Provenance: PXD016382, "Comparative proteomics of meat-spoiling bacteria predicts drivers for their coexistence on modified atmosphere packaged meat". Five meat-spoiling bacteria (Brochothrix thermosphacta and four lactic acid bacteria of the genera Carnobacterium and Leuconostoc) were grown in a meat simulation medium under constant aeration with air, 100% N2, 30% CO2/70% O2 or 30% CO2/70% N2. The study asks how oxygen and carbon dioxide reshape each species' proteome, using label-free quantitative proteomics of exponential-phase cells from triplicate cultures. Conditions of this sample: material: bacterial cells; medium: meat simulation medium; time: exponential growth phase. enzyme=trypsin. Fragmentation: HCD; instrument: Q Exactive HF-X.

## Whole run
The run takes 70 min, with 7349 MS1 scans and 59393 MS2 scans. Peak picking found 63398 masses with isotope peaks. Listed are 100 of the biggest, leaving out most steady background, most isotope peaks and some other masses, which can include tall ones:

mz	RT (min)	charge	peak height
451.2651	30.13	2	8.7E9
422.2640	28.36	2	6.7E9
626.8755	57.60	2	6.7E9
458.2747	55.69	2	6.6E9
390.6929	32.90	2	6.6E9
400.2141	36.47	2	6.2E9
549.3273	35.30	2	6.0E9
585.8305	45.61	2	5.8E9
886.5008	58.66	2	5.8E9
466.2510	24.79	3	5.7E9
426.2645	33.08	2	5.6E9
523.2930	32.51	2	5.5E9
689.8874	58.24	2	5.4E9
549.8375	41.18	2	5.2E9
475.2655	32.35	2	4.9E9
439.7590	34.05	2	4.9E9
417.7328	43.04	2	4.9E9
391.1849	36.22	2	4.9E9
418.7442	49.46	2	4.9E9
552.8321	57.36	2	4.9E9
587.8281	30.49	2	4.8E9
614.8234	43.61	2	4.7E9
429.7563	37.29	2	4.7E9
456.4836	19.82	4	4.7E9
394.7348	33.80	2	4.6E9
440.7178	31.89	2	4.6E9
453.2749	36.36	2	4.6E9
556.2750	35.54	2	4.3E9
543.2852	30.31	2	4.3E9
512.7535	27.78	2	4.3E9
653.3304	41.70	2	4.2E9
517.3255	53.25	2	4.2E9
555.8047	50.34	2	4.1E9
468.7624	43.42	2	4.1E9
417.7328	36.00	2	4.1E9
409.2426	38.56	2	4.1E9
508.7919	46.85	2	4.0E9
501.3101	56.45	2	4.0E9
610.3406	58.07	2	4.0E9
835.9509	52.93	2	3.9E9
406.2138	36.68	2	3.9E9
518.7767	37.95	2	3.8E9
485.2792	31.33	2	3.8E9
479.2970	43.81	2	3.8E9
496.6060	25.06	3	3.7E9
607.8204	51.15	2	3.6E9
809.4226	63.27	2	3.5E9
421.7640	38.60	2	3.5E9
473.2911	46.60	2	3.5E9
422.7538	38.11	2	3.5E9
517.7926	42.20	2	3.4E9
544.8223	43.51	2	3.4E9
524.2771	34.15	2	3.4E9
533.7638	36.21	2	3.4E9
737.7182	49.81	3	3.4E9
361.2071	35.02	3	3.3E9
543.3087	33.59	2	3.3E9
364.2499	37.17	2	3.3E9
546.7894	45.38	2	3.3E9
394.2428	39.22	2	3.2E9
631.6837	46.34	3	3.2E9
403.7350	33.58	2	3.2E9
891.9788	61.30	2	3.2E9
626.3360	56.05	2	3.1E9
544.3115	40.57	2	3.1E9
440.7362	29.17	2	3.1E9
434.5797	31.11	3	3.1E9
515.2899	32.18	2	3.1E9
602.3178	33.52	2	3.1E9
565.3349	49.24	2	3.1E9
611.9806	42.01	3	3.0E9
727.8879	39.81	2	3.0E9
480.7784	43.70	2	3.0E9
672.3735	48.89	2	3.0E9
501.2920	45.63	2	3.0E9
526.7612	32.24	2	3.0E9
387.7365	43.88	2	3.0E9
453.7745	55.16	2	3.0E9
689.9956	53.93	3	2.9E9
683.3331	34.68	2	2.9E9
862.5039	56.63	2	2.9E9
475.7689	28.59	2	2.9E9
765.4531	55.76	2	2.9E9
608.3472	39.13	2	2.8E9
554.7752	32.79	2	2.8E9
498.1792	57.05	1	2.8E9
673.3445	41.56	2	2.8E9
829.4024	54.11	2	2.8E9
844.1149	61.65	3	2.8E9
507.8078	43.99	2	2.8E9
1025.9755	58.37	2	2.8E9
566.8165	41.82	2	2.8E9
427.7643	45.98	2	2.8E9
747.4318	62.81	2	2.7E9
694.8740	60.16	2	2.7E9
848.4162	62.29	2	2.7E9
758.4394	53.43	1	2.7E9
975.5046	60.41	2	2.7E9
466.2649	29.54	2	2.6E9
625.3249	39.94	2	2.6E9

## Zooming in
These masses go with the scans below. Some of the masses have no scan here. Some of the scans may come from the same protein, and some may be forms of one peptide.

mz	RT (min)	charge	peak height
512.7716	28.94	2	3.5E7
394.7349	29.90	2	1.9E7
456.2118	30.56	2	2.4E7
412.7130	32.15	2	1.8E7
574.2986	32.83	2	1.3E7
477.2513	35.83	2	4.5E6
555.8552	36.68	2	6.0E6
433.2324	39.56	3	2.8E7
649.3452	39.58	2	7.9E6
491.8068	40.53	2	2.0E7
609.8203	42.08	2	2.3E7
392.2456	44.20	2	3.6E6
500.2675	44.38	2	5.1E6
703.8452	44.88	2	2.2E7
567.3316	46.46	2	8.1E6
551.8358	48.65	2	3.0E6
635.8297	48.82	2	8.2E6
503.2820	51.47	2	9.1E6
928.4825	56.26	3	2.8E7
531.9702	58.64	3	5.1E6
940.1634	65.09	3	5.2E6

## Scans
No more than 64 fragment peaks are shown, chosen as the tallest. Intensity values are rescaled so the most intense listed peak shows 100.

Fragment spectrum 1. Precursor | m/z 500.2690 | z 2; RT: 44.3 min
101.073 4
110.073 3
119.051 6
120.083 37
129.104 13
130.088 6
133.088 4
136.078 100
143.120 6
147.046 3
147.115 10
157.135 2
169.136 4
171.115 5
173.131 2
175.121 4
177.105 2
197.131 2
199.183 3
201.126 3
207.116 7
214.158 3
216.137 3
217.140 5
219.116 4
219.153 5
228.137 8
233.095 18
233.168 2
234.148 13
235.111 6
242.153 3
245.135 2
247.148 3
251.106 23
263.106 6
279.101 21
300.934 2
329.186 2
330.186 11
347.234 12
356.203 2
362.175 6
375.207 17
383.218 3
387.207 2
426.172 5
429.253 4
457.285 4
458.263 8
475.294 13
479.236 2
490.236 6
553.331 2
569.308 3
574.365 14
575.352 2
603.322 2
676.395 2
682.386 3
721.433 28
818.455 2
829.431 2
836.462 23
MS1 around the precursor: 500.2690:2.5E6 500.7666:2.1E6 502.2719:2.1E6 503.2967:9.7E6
Candidate: YDFVQISK [high, 99%]
From: Response regulator of the LytR/AlgR family (C122C_1425, A0ABM9V6H1)
Fragment annotation: 101.073 -> immonium Q; 120.083 -> immonium F; 129.104 -> y1-H2O; 130.088 -> y1-NH3; 136.078 -> immonium Y; 147.115 -> y1; 173.131 -> internal IS-CO; 201.126 -> internal IS; 214.158 -> internal QI-CO; 216.137 -> y2-H2O; 219.153 -> internal FV-CO; 228.137 -> internal VQ; 234.148 -> y2; 235.111 -> internal DF-CO; 242.153 -> internal QI; 247.148 -> internal FV; 251.106 -> a2; 263.106 -> internal DF; 279.101 -> b2; 329.186 -> internal QIS; 347.234 -> y3; 362.175 -> internal DFV; 375.207 -> internal FVQ; 426.172 -> b3; 457.285 -> y4-H2O; 458.263 -> y4-NH3; 475.294 -> y4; 490.236 -> internal DFVQ; 574.365 -> y5; 721.433 -> y6; 818.455 -> y7-H2O; 836.462 -> y7

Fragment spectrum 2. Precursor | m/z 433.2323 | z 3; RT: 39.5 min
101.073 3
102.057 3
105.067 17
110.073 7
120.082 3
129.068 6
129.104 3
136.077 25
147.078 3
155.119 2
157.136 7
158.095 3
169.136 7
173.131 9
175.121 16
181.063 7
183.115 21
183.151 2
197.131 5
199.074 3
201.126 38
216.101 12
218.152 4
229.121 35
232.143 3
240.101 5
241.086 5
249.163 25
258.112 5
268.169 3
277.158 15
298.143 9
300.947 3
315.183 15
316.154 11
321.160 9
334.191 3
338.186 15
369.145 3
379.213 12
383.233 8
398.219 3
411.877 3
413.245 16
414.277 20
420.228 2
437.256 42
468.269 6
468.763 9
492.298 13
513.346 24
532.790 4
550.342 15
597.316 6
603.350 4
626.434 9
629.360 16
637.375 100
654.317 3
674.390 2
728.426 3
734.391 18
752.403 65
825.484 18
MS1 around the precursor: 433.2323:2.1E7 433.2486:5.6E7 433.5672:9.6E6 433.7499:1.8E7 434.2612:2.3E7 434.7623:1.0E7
Candidate: SQEQPVHIFGR [high, 99%]
From: UDP-N-acetylenolpyruvoylglucosamine reductase (murB, A0A9Q3XTQ2)
Fragment annotation: 101.073 -> immonium Q; 102.057 -> immonium E; 110.073 -> immonium H; 120.082 -> immonium F; 158.095 -> y1-NH3; 175.121 -> y1; 199.074 -> b2-NH3; 216.101 -> b2; 232.143 -> y2; 315.183 -> y5 2+; 334.191 -> internal PVH; 379.213 -> y3; 413.245 -> y7 2+; 468.763 -> y8-NH3 2+; 492.298 -> y4; 532.790 -> y9-H2O 2+; 597.316 -> y10-NH3 2+; 629.360 -> y5; 728.426 -> y6; 825.484 -> y7
Probable second peptide in the scan: LDSLVYR/2 at m/z 433.25, with 229.121 -> b2; 316.154 -> b3; 338.186 -> y2; 437.256 -> y3; 550.342 -> y4; 637.375 -> y5; 752.403 -> y6

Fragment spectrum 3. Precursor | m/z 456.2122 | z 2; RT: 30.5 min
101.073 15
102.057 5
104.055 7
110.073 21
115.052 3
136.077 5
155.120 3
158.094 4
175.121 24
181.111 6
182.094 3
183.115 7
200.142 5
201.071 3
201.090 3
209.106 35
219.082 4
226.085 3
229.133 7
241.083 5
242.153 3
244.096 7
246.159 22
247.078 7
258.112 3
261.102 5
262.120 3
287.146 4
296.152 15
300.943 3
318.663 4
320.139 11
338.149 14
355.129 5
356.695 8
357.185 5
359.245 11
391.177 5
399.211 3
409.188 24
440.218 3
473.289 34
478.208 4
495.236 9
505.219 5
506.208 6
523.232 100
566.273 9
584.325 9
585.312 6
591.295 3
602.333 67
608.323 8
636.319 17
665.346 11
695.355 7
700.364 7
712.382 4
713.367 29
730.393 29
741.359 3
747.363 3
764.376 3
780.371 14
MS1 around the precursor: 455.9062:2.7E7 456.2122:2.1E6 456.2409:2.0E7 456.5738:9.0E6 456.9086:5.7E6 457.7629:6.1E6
Candidate: MDVNNYR [fairly high, 90%]
From: UDP-N-acetylenolpyruvoylglucosamine reductase (murB, A0A9Q3XTQ2)
Fragment annotation: 104.055 -> immonium M; 136.077 -> immonium Y; 158.094 -> y1-NH3; 175.121 -> y1; 219.082 -> a2; 247.078 -> b2; 566.273 -> y4; 665.346 -> y5; 780.371 -> y6

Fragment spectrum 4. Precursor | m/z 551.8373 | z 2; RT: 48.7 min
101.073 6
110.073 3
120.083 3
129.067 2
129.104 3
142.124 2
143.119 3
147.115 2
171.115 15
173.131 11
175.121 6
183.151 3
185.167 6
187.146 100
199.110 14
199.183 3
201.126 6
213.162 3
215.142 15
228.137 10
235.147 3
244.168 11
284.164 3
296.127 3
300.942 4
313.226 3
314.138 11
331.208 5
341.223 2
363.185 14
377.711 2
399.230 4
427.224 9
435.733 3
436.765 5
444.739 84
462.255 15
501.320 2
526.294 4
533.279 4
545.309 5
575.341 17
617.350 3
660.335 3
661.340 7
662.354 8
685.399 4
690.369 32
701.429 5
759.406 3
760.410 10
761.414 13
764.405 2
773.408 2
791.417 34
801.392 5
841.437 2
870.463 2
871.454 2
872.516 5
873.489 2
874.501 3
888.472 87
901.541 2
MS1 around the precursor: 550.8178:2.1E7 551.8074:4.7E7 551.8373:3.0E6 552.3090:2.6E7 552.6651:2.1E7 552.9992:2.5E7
Candidate: not identified

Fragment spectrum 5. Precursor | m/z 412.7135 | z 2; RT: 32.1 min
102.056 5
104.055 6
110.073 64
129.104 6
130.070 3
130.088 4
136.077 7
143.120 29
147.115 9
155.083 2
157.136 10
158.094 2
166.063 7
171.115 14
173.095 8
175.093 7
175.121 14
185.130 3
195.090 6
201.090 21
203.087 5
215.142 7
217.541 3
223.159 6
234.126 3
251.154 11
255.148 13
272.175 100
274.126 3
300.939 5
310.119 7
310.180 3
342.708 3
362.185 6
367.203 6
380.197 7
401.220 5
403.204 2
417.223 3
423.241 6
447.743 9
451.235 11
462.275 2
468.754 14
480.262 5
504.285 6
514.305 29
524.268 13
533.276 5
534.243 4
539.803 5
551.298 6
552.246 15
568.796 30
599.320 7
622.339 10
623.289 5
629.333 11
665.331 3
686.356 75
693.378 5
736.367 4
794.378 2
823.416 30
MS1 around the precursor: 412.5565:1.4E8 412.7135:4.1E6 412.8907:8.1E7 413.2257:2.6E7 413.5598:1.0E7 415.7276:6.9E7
Candidate: MAAAGFTR [fairly high, 90%]
From: 3-dehydroquinate synthase (aroB, A0A9Q3XTE4)
Fragment annotation: 104.055 -> immonium M; 158.094 -> y1-NH3; 175.093 -> a2; 175.121 -> y1; 203.087 -> b2; 274.126 -> b3; 423.241 -> y3; 480.262 -> y4; 551.298 -> y5; 622.339 -> y6; 693.378 -> y7
Probable second peptide in the scan: VAEIHGDIEPR/3 at m/z 412.56, with 171.115 -> b2; 272.175 -> y2; 401.220 -> y3; 514.305 -> y4; 629.333 -> y5; 686.356 -> y6; 823.416 -> y7

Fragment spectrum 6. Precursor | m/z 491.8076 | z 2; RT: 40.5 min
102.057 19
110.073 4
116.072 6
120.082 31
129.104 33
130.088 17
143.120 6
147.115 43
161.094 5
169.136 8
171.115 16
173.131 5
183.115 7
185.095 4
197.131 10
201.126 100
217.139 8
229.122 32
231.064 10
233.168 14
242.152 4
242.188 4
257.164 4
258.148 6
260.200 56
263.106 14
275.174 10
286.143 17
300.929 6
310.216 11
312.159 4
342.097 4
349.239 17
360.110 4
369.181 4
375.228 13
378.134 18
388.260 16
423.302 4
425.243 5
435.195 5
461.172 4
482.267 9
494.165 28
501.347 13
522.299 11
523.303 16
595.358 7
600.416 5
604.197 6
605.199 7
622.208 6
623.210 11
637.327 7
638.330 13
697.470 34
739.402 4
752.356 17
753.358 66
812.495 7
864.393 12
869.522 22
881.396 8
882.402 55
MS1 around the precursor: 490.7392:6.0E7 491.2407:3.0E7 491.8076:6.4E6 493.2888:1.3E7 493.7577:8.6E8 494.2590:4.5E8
Candidate: IGDPVIIQK [high, 99%]
From: 3-dehydroquinate synthase (aroB, A0A9Q3XTE4)
Fragment annotation: 129.104 -> y1-H2O; 130.088 -> y1-NH3; 143.120 -> a2; 147.115 -> y1; 171.115 -> b2; 257.164 -> y2-H2O; 258.148 -> a3; 275.174 -> y2; 286.143 -> b3; 310.216 -> internal PVI; 312.159 -> internal DPV; 349.239 -> y6 2+; 369.181 -> internal GDPV; 388.260 -> y3; 423.302 -> internal PVII; 425.243 -> internal DPVI; 482.267 -> b5; 501.347 -> y4; 595.358 -> b6; 600.416 -> y5; 697.470 -> y6; 812.495 -> y7; 869.522 -> y8
Probable second peptide in the scan: VEDDFDIK/2 at m/z 490.74, with 229.122 -> b2; 260.200 -> y2; 375.228 -> y3; 522.299 -> y4; 637.327 -> y5; 752.356 -> y6; 881.396 -> y7

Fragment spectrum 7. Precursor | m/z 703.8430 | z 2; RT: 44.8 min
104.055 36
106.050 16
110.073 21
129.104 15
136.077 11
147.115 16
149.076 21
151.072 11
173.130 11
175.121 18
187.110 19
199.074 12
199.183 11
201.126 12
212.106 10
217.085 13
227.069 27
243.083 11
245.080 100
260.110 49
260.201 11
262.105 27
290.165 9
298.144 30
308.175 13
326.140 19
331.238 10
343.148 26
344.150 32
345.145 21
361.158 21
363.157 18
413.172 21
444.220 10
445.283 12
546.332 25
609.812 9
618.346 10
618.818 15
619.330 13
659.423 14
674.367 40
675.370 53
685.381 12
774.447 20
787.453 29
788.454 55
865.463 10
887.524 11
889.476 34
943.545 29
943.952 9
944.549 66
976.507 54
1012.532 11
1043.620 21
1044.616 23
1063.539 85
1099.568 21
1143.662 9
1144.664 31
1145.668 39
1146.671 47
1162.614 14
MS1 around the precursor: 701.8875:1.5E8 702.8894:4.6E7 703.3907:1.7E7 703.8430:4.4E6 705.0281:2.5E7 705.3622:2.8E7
Candidate: EDVSSDDLTNALK [high, 99%]
From: 3-dehydroquinate synthase (aroB, A0A9Q3XTE4)
Fragment annotation: 129.104 -> y1-H2O; 147.115 -> y1; 217.085 -> a2; 227.069 -> b2-H2O; 245.080 -> b2; 260.201 -> y2; 326.140 -> b3-H2O; 331.238 -> y3; 344.150 -> b3; 413.172 -> b4-H2O; 445.283 -> y4; 546.332 -> y5; 659.423 -> y6; 774.447 -> y7; 889.476 -> y8; 976.507 -> y9; 1063.539 -> y10; 1162.614 -> y11

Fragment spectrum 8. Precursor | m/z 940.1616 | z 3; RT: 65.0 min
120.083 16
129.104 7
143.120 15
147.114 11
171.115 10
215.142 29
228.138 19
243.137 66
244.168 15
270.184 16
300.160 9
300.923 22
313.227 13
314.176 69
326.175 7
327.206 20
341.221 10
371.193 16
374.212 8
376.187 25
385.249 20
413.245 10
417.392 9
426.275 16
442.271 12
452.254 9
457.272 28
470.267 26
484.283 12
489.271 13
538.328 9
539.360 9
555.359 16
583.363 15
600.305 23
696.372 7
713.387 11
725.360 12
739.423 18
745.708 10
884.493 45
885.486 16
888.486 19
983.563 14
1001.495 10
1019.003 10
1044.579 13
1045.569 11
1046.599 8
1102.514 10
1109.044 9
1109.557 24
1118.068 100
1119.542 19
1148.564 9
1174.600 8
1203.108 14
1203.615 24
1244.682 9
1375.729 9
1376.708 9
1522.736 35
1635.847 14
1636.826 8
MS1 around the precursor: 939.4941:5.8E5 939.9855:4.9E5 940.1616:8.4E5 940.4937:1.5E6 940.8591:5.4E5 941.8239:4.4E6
Candidate: LEAVGLPTSSNLIGTSEFFDHLINDK at M+1 [high, 99%]
From: a variant or close relative of 3-dehydroquinate synthase (aroB, A0A9Q3XTE4)
Fragment annotation: 120.083 -> immonium F; 129.104 -> y1-H2O; 143.120 -> internal AV-CO; 147.114 -> y1; 171.115 -> internal AV; 215.142 -> a2; 228.138 -> internal NL; 243.137 -> b2; 270.184 -> internal VGL; 300.160 -> internal EAV; 314.176 -> b3; 341.221 -> internal NLI; 376.187 -> y3; 385.249 -> a4; 413.245 -> b4; 442.271 -> a5; 452.254 -> b5-H2O; 470.267 -> b5; 489.271 -> y4; 555.359 -> a6; 583.363 -> b6; 600.305 -> internal PTSSNL; 739.423 -> y6; 1019.003 -> y18 2+; 1109.044 -> y20-H2O 2+; 1109.557 -> y20-NH3 2+; 1118.068 -> y20 2+; 1148.564 -> y9; 1174.600 -> y21 2+; 1203.108 -> y22 2+; 1203.615 -> y22 2+ M+1; 1522.736 -> y13; 1635.847 -> y14

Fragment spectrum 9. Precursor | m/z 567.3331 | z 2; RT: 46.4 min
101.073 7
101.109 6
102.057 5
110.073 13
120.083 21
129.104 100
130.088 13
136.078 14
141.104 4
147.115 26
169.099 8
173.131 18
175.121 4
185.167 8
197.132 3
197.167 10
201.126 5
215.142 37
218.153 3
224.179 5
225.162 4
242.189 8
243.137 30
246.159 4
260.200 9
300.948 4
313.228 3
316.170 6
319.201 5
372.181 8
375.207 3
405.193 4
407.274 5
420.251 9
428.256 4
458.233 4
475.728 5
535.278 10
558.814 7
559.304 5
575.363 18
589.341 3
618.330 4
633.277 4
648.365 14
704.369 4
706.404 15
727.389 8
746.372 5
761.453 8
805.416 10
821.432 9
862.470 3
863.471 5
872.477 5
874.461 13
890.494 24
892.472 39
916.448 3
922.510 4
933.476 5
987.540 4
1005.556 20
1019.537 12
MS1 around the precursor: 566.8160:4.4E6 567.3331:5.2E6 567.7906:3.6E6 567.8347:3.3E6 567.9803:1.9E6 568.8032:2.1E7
Candidate: KLADMPAFIK [high, 99%]
From: 3-dehydroquinate synthase (aroB, A0A9Q3XTE4)
Fragment annotation: 101.109 -> a1; 120.083 -> immonium F; 129.104 -> y1-H2O; 130.088 -> y1-NH3; 147.115 -> y1; 224.179 -> b2-H2O; 225.162 -> b2-NH3; 242.189 -> b2; 260.200 -> y2; 313.228 -> b3; 316.170 -> internal PAF; 407.274 -> y3; 428.256 -> b4; 558.814 -> precursor-NH3 2+; 575.363 -> y5; 706.404 -> y6; 727.389 -> b7; 821.432 -> y7; 874.461 -> b8; 892.472 -> y8; 987.540 -> b9; 1005.556 -> y9
Probable second peptide in the scan: IEELLDTTAK/2 at m/z 566.81, with 218.153 -> y2; 243.137 -> b2; 319.201 -> y3; 372.181 -> b3; 420.251 -> y4; 535.278 -> y5; 648.365 -> y6; 761.453 -> y7; 890.494 -> y8; 1019.537 -> y9

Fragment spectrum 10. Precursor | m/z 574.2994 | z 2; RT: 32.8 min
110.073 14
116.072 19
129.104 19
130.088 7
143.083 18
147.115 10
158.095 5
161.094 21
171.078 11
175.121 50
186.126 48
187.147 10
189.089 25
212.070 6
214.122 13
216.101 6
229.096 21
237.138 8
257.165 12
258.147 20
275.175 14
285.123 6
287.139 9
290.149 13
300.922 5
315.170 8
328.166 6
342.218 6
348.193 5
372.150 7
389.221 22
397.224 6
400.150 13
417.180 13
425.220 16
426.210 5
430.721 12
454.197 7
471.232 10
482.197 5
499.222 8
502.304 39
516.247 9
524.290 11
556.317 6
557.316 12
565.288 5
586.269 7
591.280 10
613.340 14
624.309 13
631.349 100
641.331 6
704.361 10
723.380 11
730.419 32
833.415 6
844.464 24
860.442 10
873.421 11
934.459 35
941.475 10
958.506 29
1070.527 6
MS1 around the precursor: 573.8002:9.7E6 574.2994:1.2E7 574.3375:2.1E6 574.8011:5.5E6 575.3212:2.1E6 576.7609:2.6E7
Candidate: STVHVSFDQK [fairly high, 95%]
From: 3-dehydroquinate synthase (aroB, A0A9Q3XTE4)
Fragment annotation: 110.073 -> immonium H; 129.104 -> y1-H2O; 130.088 -> y1-NH3; 147.115 -> y1; 161.094 -> a2; 171.078 -> b2-H2O; 189.089 -> b2; 257.165 -> y2-H2O; 258.147 -> y2-NH3; 275.175 -> y2; 397.224 -> a4; 425.220 -> b4; 430.721 -> y7 2+; 524.290 -> b5; 565.288 -> precursor-H2O 2+; 624.309 -> y5; 723.380 -> y6; 860.442 -> y7; 873.421 -> b8
Probable second peptide in the scan: STNNVEIVDR/2 at m/z 573.79, with 175.121 -> y1; 290.149 -> y2; 389.221 -> y3; 417.180 -> b4; 502.304 -> y4; 516.247 -> b5; 631.349 -> y5; 730.419 -> y6; 844.464 -> y7; 958.506 -> y8

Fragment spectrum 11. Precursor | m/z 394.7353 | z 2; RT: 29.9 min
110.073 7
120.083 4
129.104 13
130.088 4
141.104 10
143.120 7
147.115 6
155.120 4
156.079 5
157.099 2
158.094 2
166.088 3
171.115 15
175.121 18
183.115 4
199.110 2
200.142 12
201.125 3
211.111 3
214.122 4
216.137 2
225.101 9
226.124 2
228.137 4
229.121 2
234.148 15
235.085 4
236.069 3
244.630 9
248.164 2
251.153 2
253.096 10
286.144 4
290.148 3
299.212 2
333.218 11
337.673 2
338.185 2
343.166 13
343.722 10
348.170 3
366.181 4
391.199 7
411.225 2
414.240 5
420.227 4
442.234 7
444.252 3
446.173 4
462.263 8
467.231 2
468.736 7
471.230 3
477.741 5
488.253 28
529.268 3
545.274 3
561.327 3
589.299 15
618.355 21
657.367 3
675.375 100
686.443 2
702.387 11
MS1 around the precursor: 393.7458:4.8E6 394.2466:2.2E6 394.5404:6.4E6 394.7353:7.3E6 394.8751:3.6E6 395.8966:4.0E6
Candidate: IGGVEVSK [high, 99%]
From: UDP-N-acetylenolpyruvoylglucosamine reductase (murB, A0A9Q3XTQ2)
Fragment annotation: 129.104 -> y1-H2O; 130.088 -> y1-NH3; 143.120 -> a2; 147.115 -> y1; 157.099 -> internal GV; 171.115 -> b2; 200.142 -> a3; 201.125 -> internal VE-CO; 211.111 -> internal VE-H2O; 214.122 -> internal GGV; 216.137 -> y2-H2O; 228.137 -> b3; 229.121 -> internal VE; 234.148 -> y2; 286.144 -> internal GVE; 333.218 -> y3; 343.166 -> internal GGVE; 444.252 -> y4-H2O; 462.263 -> y4; 561.327 -> y5; 618.355 -> y6; 657.367 -> y7-H2O; 675.375 -> y7

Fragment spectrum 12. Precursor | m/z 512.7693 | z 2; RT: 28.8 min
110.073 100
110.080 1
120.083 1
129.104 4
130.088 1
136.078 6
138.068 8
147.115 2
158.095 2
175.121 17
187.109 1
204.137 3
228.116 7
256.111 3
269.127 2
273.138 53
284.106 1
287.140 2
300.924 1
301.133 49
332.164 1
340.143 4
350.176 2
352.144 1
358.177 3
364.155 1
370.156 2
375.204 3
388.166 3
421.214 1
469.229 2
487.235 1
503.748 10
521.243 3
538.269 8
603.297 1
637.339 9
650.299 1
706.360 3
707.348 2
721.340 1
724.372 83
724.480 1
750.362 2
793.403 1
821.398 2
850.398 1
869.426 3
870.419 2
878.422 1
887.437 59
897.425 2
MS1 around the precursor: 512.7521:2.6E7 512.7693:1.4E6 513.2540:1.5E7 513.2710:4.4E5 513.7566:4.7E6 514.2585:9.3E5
Candidate: unknown

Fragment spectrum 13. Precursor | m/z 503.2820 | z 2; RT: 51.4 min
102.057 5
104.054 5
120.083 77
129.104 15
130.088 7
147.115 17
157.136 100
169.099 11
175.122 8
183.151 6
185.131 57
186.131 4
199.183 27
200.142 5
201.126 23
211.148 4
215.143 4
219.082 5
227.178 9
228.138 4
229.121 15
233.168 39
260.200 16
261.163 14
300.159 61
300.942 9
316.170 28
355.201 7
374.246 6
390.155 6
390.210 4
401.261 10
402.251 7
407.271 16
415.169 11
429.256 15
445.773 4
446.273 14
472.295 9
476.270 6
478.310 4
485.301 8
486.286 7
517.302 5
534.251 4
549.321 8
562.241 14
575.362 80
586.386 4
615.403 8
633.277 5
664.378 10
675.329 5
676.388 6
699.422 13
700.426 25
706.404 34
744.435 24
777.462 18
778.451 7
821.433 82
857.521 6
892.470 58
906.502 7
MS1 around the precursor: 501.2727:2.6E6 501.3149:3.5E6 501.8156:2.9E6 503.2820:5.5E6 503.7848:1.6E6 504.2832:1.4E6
Against scan 9, this peptide measures about 128.10 Da lighter. The peaks in common include that scan's y1, y2, y3, y5, y6, y7 and y8. Shifted by that mass: scan 9's b3 to 185.131 (b2 here), b4 to 300.159 (b3 here).
Candidate: LADMPAFIK [high, 99%]
From: 3-dehydroquinate synthase (aroB, A0A9Q3XTE4)
Fragment annotation: 104.054 -> immonium M; 120.083 -> immonium F; 129.104 -> y1-H2O; 130.088 -> y1-NH3; 147.115 -> y1; 157.136 -> a2; 169.099 -> internal PA; 185.131 -> b2; 233.168 -> internal FI-CO; 260.200 -> y2; 261.163 -> internal FI; 300.159 -> b3; 316.170 -> internal PAF; 407.271 -> y3; 415.169 -> internal ADMP; 429.256 -> internal PAFI; 478.310 -> y4; 575.362 -> y5; 706.404 -> y6; 821.433 -> y7; 892.470 -> y8

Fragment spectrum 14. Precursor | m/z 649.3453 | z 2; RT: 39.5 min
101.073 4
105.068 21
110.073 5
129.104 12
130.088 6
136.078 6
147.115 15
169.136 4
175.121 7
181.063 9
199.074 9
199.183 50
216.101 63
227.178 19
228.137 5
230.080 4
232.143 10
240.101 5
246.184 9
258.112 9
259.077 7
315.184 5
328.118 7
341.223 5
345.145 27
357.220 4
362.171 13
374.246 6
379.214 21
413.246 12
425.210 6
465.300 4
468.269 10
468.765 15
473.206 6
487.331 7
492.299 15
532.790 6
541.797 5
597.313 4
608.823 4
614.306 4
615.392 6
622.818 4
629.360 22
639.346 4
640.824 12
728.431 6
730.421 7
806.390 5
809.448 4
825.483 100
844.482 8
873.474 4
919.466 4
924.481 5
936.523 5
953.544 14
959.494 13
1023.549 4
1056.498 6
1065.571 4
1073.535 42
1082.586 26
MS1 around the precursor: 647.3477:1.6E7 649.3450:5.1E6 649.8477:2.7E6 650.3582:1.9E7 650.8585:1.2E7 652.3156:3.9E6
The same neutral mass as scan 2, at another charge and at about the same time. Recurring here: scan 2's y2, y3, y4, y5, y5 2+, y6, y7 and y7 2+.
Candidate: SQEQPVHIFGR [high, 99%]
From: UDP-N-acetylenolpyruvoylglucosamine reductase (murB, A0A9Q3XTQ2)
Fragment annotation: 101.073 -> immonium Q; 110.073 -> immonium H; 175.121 -> y1; 199.074 -> b2-NH3; 216.101 -> b2; 232.143 -> y2; 240.101 -> internal QE-H2O; 258.112 -> internal QE; 315.184 -> y5 2+; 328.118 -> b3-NH3; 345.145 -> b3; 379.214 -> y3; 413.246 -> y7 2+; 468.765 -> y8-NH3 2+; 473.206 -> b4; 492.299 -> y4; 532.790 -> y9-H2O 2+; 541.797 -> y9 2+; 597.313 -> y10-NH3 2+; 629.360 -> y5; 728.431 -> y6; 806.390 -> b7; 825.483 -> y7; 936.523 -> y8-NH3; 953.544 -> y8; 1065.571 -> y9-NH3; 1082.586 -> y9

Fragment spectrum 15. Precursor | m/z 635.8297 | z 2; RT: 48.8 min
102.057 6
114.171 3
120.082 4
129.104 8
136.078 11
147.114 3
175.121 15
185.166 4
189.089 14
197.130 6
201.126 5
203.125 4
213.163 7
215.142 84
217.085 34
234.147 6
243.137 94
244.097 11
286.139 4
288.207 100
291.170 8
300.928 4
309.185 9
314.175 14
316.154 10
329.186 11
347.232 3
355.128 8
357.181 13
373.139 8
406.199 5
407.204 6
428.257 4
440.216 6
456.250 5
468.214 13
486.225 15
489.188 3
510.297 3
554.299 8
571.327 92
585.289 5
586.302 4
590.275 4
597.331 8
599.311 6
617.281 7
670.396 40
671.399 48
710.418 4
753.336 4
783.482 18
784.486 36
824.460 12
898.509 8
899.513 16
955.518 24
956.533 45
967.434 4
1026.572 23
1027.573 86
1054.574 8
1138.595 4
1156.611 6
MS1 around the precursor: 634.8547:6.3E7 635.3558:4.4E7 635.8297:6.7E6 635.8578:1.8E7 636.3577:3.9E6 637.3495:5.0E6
Candidate: SEVMNLSYLSK [fairly high, 90%]
From: Response regulator of the LytR/AlgR family (C122C_1425, A0ABM9V6H1)
Fragment annotation: 102.057 -> immonium E; 129.104 -> y1-H2O; 136.078 -> immonium Y; 147.114 -> y1; 189.089 -> a2; 217.085 -> b2; 234.147 -> y2; 316.154 -> b3; 347.232 -> y3; 510.297 -> y4; 597.331 -> y5; 710.418 -> y6; 824.460 -> y7; 1054.574 -> y9

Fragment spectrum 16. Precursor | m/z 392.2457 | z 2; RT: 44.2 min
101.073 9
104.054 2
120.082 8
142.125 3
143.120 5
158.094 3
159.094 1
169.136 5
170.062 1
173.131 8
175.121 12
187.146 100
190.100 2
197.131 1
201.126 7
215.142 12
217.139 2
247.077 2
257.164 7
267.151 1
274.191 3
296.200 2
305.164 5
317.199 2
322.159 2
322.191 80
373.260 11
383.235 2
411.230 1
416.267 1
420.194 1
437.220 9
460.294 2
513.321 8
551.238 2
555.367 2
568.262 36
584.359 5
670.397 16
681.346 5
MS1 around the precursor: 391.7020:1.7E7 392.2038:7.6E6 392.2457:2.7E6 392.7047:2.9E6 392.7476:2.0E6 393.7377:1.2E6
Candidate: LSN[Ammonia-loss]LVVR [medium, 70%]
From: UDP-N-acetylenolpyruvoylglucosamine reductase (murB, A0A9Q3XTQ2), if the peptide is right
Fragment annotation: 158.094 -> y1-NH3; 173.131 -> a2; 175.121 -> y1; 201.126 -> b2; 257.164 -> y2-NH3; 274.191 -> y2; 373.260 -> y3; 383.235 -> a4; 411.230 -> b4; 670.397 -> y6

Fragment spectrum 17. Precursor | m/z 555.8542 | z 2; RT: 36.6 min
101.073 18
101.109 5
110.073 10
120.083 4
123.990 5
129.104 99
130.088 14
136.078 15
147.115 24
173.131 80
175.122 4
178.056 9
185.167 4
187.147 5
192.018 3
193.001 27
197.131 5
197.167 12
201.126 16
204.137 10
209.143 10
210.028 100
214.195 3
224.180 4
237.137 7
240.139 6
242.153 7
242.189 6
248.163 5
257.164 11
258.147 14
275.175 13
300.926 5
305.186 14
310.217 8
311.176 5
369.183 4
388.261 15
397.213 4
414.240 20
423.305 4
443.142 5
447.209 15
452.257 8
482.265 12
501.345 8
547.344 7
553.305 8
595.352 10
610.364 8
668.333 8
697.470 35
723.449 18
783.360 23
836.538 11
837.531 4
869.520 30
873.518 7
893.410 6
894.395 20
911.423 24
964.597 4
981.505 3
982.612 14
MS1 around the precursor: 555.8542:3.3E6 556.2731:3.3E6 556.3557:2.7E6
Compared with scan 6, this peptide measures about 128.09 Da heavier. Recurring here: scan 6's y1, y2, y3, y4, y6 and y8. Moved by the same mass: that scan's b3 to 414.240 (b4 here), b5 to 610.364 (b6 here), b6 to 723.449 (b7 here).
Candidate: KIGDPVIIQK [high, 99%]
From: 3-dehydroquinate synthase (aroB, A0A9Q3XTE4)
Fragment annotation: 101.073 -> immonium Q; 101.109 -> a1; 129.104 -> y1-H2O; 130.088 -> y1-NH3; 147.115 -> y1; 214.195 -> a2; 224.180 -> b2-H2O; 242.189 -> b2; 257.164 -> y2-H2O; 258.147 -> y2-NH3; 275.175 -> y2; 310.217 -> internal PVI; 369.183 -> internal GDPV; 388.261 -> y3; 397.213 -> b4-NH3; 414.240 -> b4; 423.305 -> internal PVII; 501.345 -> y4; 547.344 -> precursor-NH3 2+; 610.364 -> b6; 697.470 -> y6; 723.449 -> b7; 836.538 -> b8; 869.520 -> y8; 964.597 -> b9; 982.612 -> y9
Probable second peptide in the scan: SLQDDTFTGK/2 at m/z 556.27, with 201.126 -> b2; 204.137 -> y2; 305.186 -> y3; 452.257 -> y4; 553.305 -> y5; 668.333 -> y6; 783.360 -> y7; 911.423 -> y8

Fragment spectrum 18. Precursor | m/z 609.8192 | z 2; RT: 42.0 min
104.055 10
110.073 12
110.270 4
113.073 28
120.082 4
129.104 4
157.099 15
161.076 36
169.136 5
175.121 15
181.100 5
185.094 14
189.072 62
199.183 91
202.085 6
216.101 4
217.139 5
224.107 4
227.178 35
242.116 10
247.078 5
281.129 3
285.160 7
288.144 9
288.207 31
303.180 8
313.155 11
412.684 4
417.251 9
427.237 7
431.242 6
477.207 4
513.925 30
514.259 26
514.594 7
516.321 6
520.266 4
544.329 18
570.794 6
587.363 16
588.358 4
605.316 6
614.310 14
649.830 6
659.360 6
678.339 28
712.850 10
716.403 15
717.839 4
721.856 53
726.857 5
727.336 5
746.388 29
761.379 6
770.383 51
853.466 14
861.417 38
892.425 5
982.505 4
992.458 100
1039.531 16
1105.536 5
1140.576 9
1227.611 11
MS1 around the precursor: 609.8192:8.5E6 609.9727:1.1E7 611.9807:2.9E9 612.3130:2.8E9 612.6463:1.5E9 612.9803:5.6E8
Candidate: LIMDSDLQGAR [high, 99%]
From: a variant or close relative of UDP-N-acetylenolpyruvoylglucosamine reductase (murB, A0A9Q3XTQ2)
Fragment annotation: 104.055 -> immonium M; 175.121 -> y1; 199.183 -> a2; 227.178 -> b2; 303.180 -> y3; 431.242 -> y4; 544.329 -> y5; 659.360 -> y6; 746.388 -> y7; 770.383 -> b7-H2O; 861.417 -> y8; 992.458 -> y9; 1105.536 -> y10
Probable second peptide in the scan: GMVPSGASTGEHEAVELR/3 at m/z 609.64, with 189.072 -> b2; 288.144 -> b3; 288.207 -> y2; 417.251 -> y3; 516.321 -> y4; 716.403 -> y6; 853.466 -> y7; 982.505 -> y8; 1039.531 -> y9; 1140.576 -> y10; 1227.611 -> y11

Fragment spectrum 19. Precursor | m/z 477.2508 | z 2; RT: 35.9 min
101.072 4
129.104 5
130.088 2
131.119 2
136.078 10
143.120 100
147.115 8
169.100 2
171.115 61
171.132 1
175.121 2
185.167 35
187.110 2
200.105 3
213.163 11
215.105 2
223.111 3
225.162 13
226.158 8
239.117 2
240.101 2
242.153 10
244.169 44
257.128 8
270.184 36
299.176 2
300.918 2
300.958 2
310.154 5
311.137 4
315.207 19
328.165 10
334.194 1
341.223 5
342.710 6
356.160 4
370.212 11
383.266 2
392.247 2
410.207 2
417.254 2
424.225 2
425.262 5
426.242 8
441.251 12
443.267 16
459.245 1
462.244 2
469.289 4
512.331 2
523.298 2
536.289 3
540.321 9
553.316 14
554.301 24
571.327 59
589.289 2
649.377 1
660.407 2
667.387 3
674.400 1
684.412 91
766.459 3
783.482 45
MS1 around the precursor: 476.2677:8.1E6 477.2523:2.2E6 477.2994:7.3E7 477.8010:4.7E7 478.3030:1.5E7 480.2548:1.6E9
Candidate: VDYLAM[Oxidation]PK at M+1 [very low, 30%]
From: UDP-N-acetylenolpyruvoylglucosamine reductase (murB, A0A9Q3XTQ2), if the peptide is right
Fragment annotation: 129.104 -> y1-H2O; 130.088 -> y1-NH3; 136.078 -> immonium Y; 147.115 -> y1; 187.110 -> a2; 215.105 -> b2; 223.111 -> y4-NH3 2+; 244.169 -> y2; 462.244 -> y4

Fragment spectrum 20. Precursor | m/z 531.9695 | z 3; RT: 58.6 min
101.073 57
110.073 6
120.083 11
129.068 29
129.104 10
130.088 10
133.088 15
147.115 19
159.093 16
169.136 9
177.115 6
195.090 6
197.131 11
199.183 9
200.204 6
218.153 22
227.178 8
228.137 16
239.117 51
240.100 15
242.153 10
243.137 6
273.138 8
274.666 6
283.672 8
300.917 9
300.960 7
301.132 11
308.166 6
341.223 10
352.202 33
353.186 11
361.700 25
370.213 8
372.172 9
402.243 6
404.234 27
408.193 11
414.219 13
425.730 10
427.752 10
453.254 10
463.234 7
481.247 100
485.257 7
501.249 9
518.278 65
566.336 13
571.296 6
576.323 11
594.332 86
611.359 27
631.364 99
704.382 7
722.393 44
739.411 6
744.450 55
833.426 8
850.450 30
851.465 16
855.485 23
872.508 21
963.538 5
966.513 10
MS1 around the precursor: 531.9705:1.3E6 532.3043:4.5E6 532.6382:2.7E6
Candidate: THLELQQLLNWAK [high, 99%]
From: UDP-N-acetylenolpyruvoylglucosamine reductase (murB, A0A9Q3XTQ2)
Fragment annotation: 101.073 -> immonium Q; 110.073 -> immonium H; 129.104 -> y1-H2O; 130.088 -> y1-NH3; 147.115 -> y1; 159.093 -> immonium W; 199.183 -> internal LL-CO; 218.153 -> y2; 227.178 -> internal LL; 228.137 -> internal LN; 239.117 -> b2; 242.153 -> internal LQ; 243.137 -> internal LE; 273.138 -> internal NW-CO; 301.132 -> internal NW; 341.223 -> internal LLN; 352.202 -> b3; 353.186 -> b6-NH3 2+; 361.700 -> b6 2+; 370.213 -> internal LQQ; 372.172 -> internal NWA; 404.234 -> y3; 414.219 -> internal LNW; 425.730 -> b7 2+; 453.254 -> a4; 463.234 -> b4-H2O; 481.247 -> b4; 485.257 -> internal LNWA; 501.249 -> y4-NH3; 518.278 -> y4; 566.336 -> a5; 576.323 -> b5-H2O; 594.332 -> b5; 631.364 -> y5; 704.382 -> b6-H2O; 722.393 -> b6; 744.450 -> y6; 833.426 -> b7-NH3; 850.450 -> b7; 855.485 -> y7-NH3; 872.508 -> y7; 963.538 -> b8

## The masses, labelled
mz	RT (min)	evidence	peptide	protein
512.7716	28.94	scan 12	no label	-
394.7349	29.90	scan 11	IGGVEVSK	murB
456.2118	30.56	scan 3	MDVNNYR	murB
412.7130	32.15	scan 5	MAAAGFTR	aroB
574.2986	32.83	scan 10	STVHVSFDQK	aroB
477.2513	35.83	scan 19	VDYLAM[Oxidation]PK at M+1 (only a guess)	murB, if the peptide is right
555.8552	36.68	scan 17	KIGDPVIIQK	aroB
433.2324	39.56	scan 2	SQEQPVHIFGR	murB
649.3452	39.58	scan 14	SQEQPVHIFGR	murB
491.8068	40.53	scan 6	IGDPVIIQK	aroB
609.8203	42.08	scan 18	LIMDSDLQGAR	a variant or close relative of murB
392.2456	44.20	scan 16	LSN[Ammonia-loss]LVVR (uncertain)	murB, if the peptide is right
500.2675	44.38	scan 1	YDFVQISK	Response regulator of the LytR/AlgR family (A0ABM9V6H1)
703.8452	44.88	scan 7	EDVSSDDLTNALK	aroB
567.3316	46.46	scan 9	KLADMPAFIK	aroB
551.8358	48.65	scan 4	no label	-
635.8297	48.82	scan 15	SEVMNLSYLSK	Response regulator of the LytR/AlgR family (A0ABM9V6H1)
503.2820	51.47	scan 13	LADMPAFIK	aroB
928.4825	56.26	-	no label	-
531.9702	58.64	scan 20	THLELQQLLNWAK	murB
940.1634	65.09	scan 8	LEAVGLPTSSNLIGTSEFFDHLINDK at M+1	a variant or close relative of aroB

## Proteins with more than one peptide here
- Scans 1 and 15: 2 peptides of Response regulator of the LytR/AlgR family (C122C_1425, A0ABM9V6H1). These scans cover residues 95-113 of its 155 residues.
- Scans 2, 3, 11, 14, 18 and 20: 5 peptides of UDP-N-acetylenolpyruvoylglucosamine reductase (murB, A0A9Q3XTQ2) or of its close relatives. Scans 16 and 19 may belong here too.
- Scans 5, 6, 7, 8, 9, 10, 13 and 17: 8 peptides of 3-dehydroquinate synthase (aroB, A0A9Q3XTE4) or of its close relatives.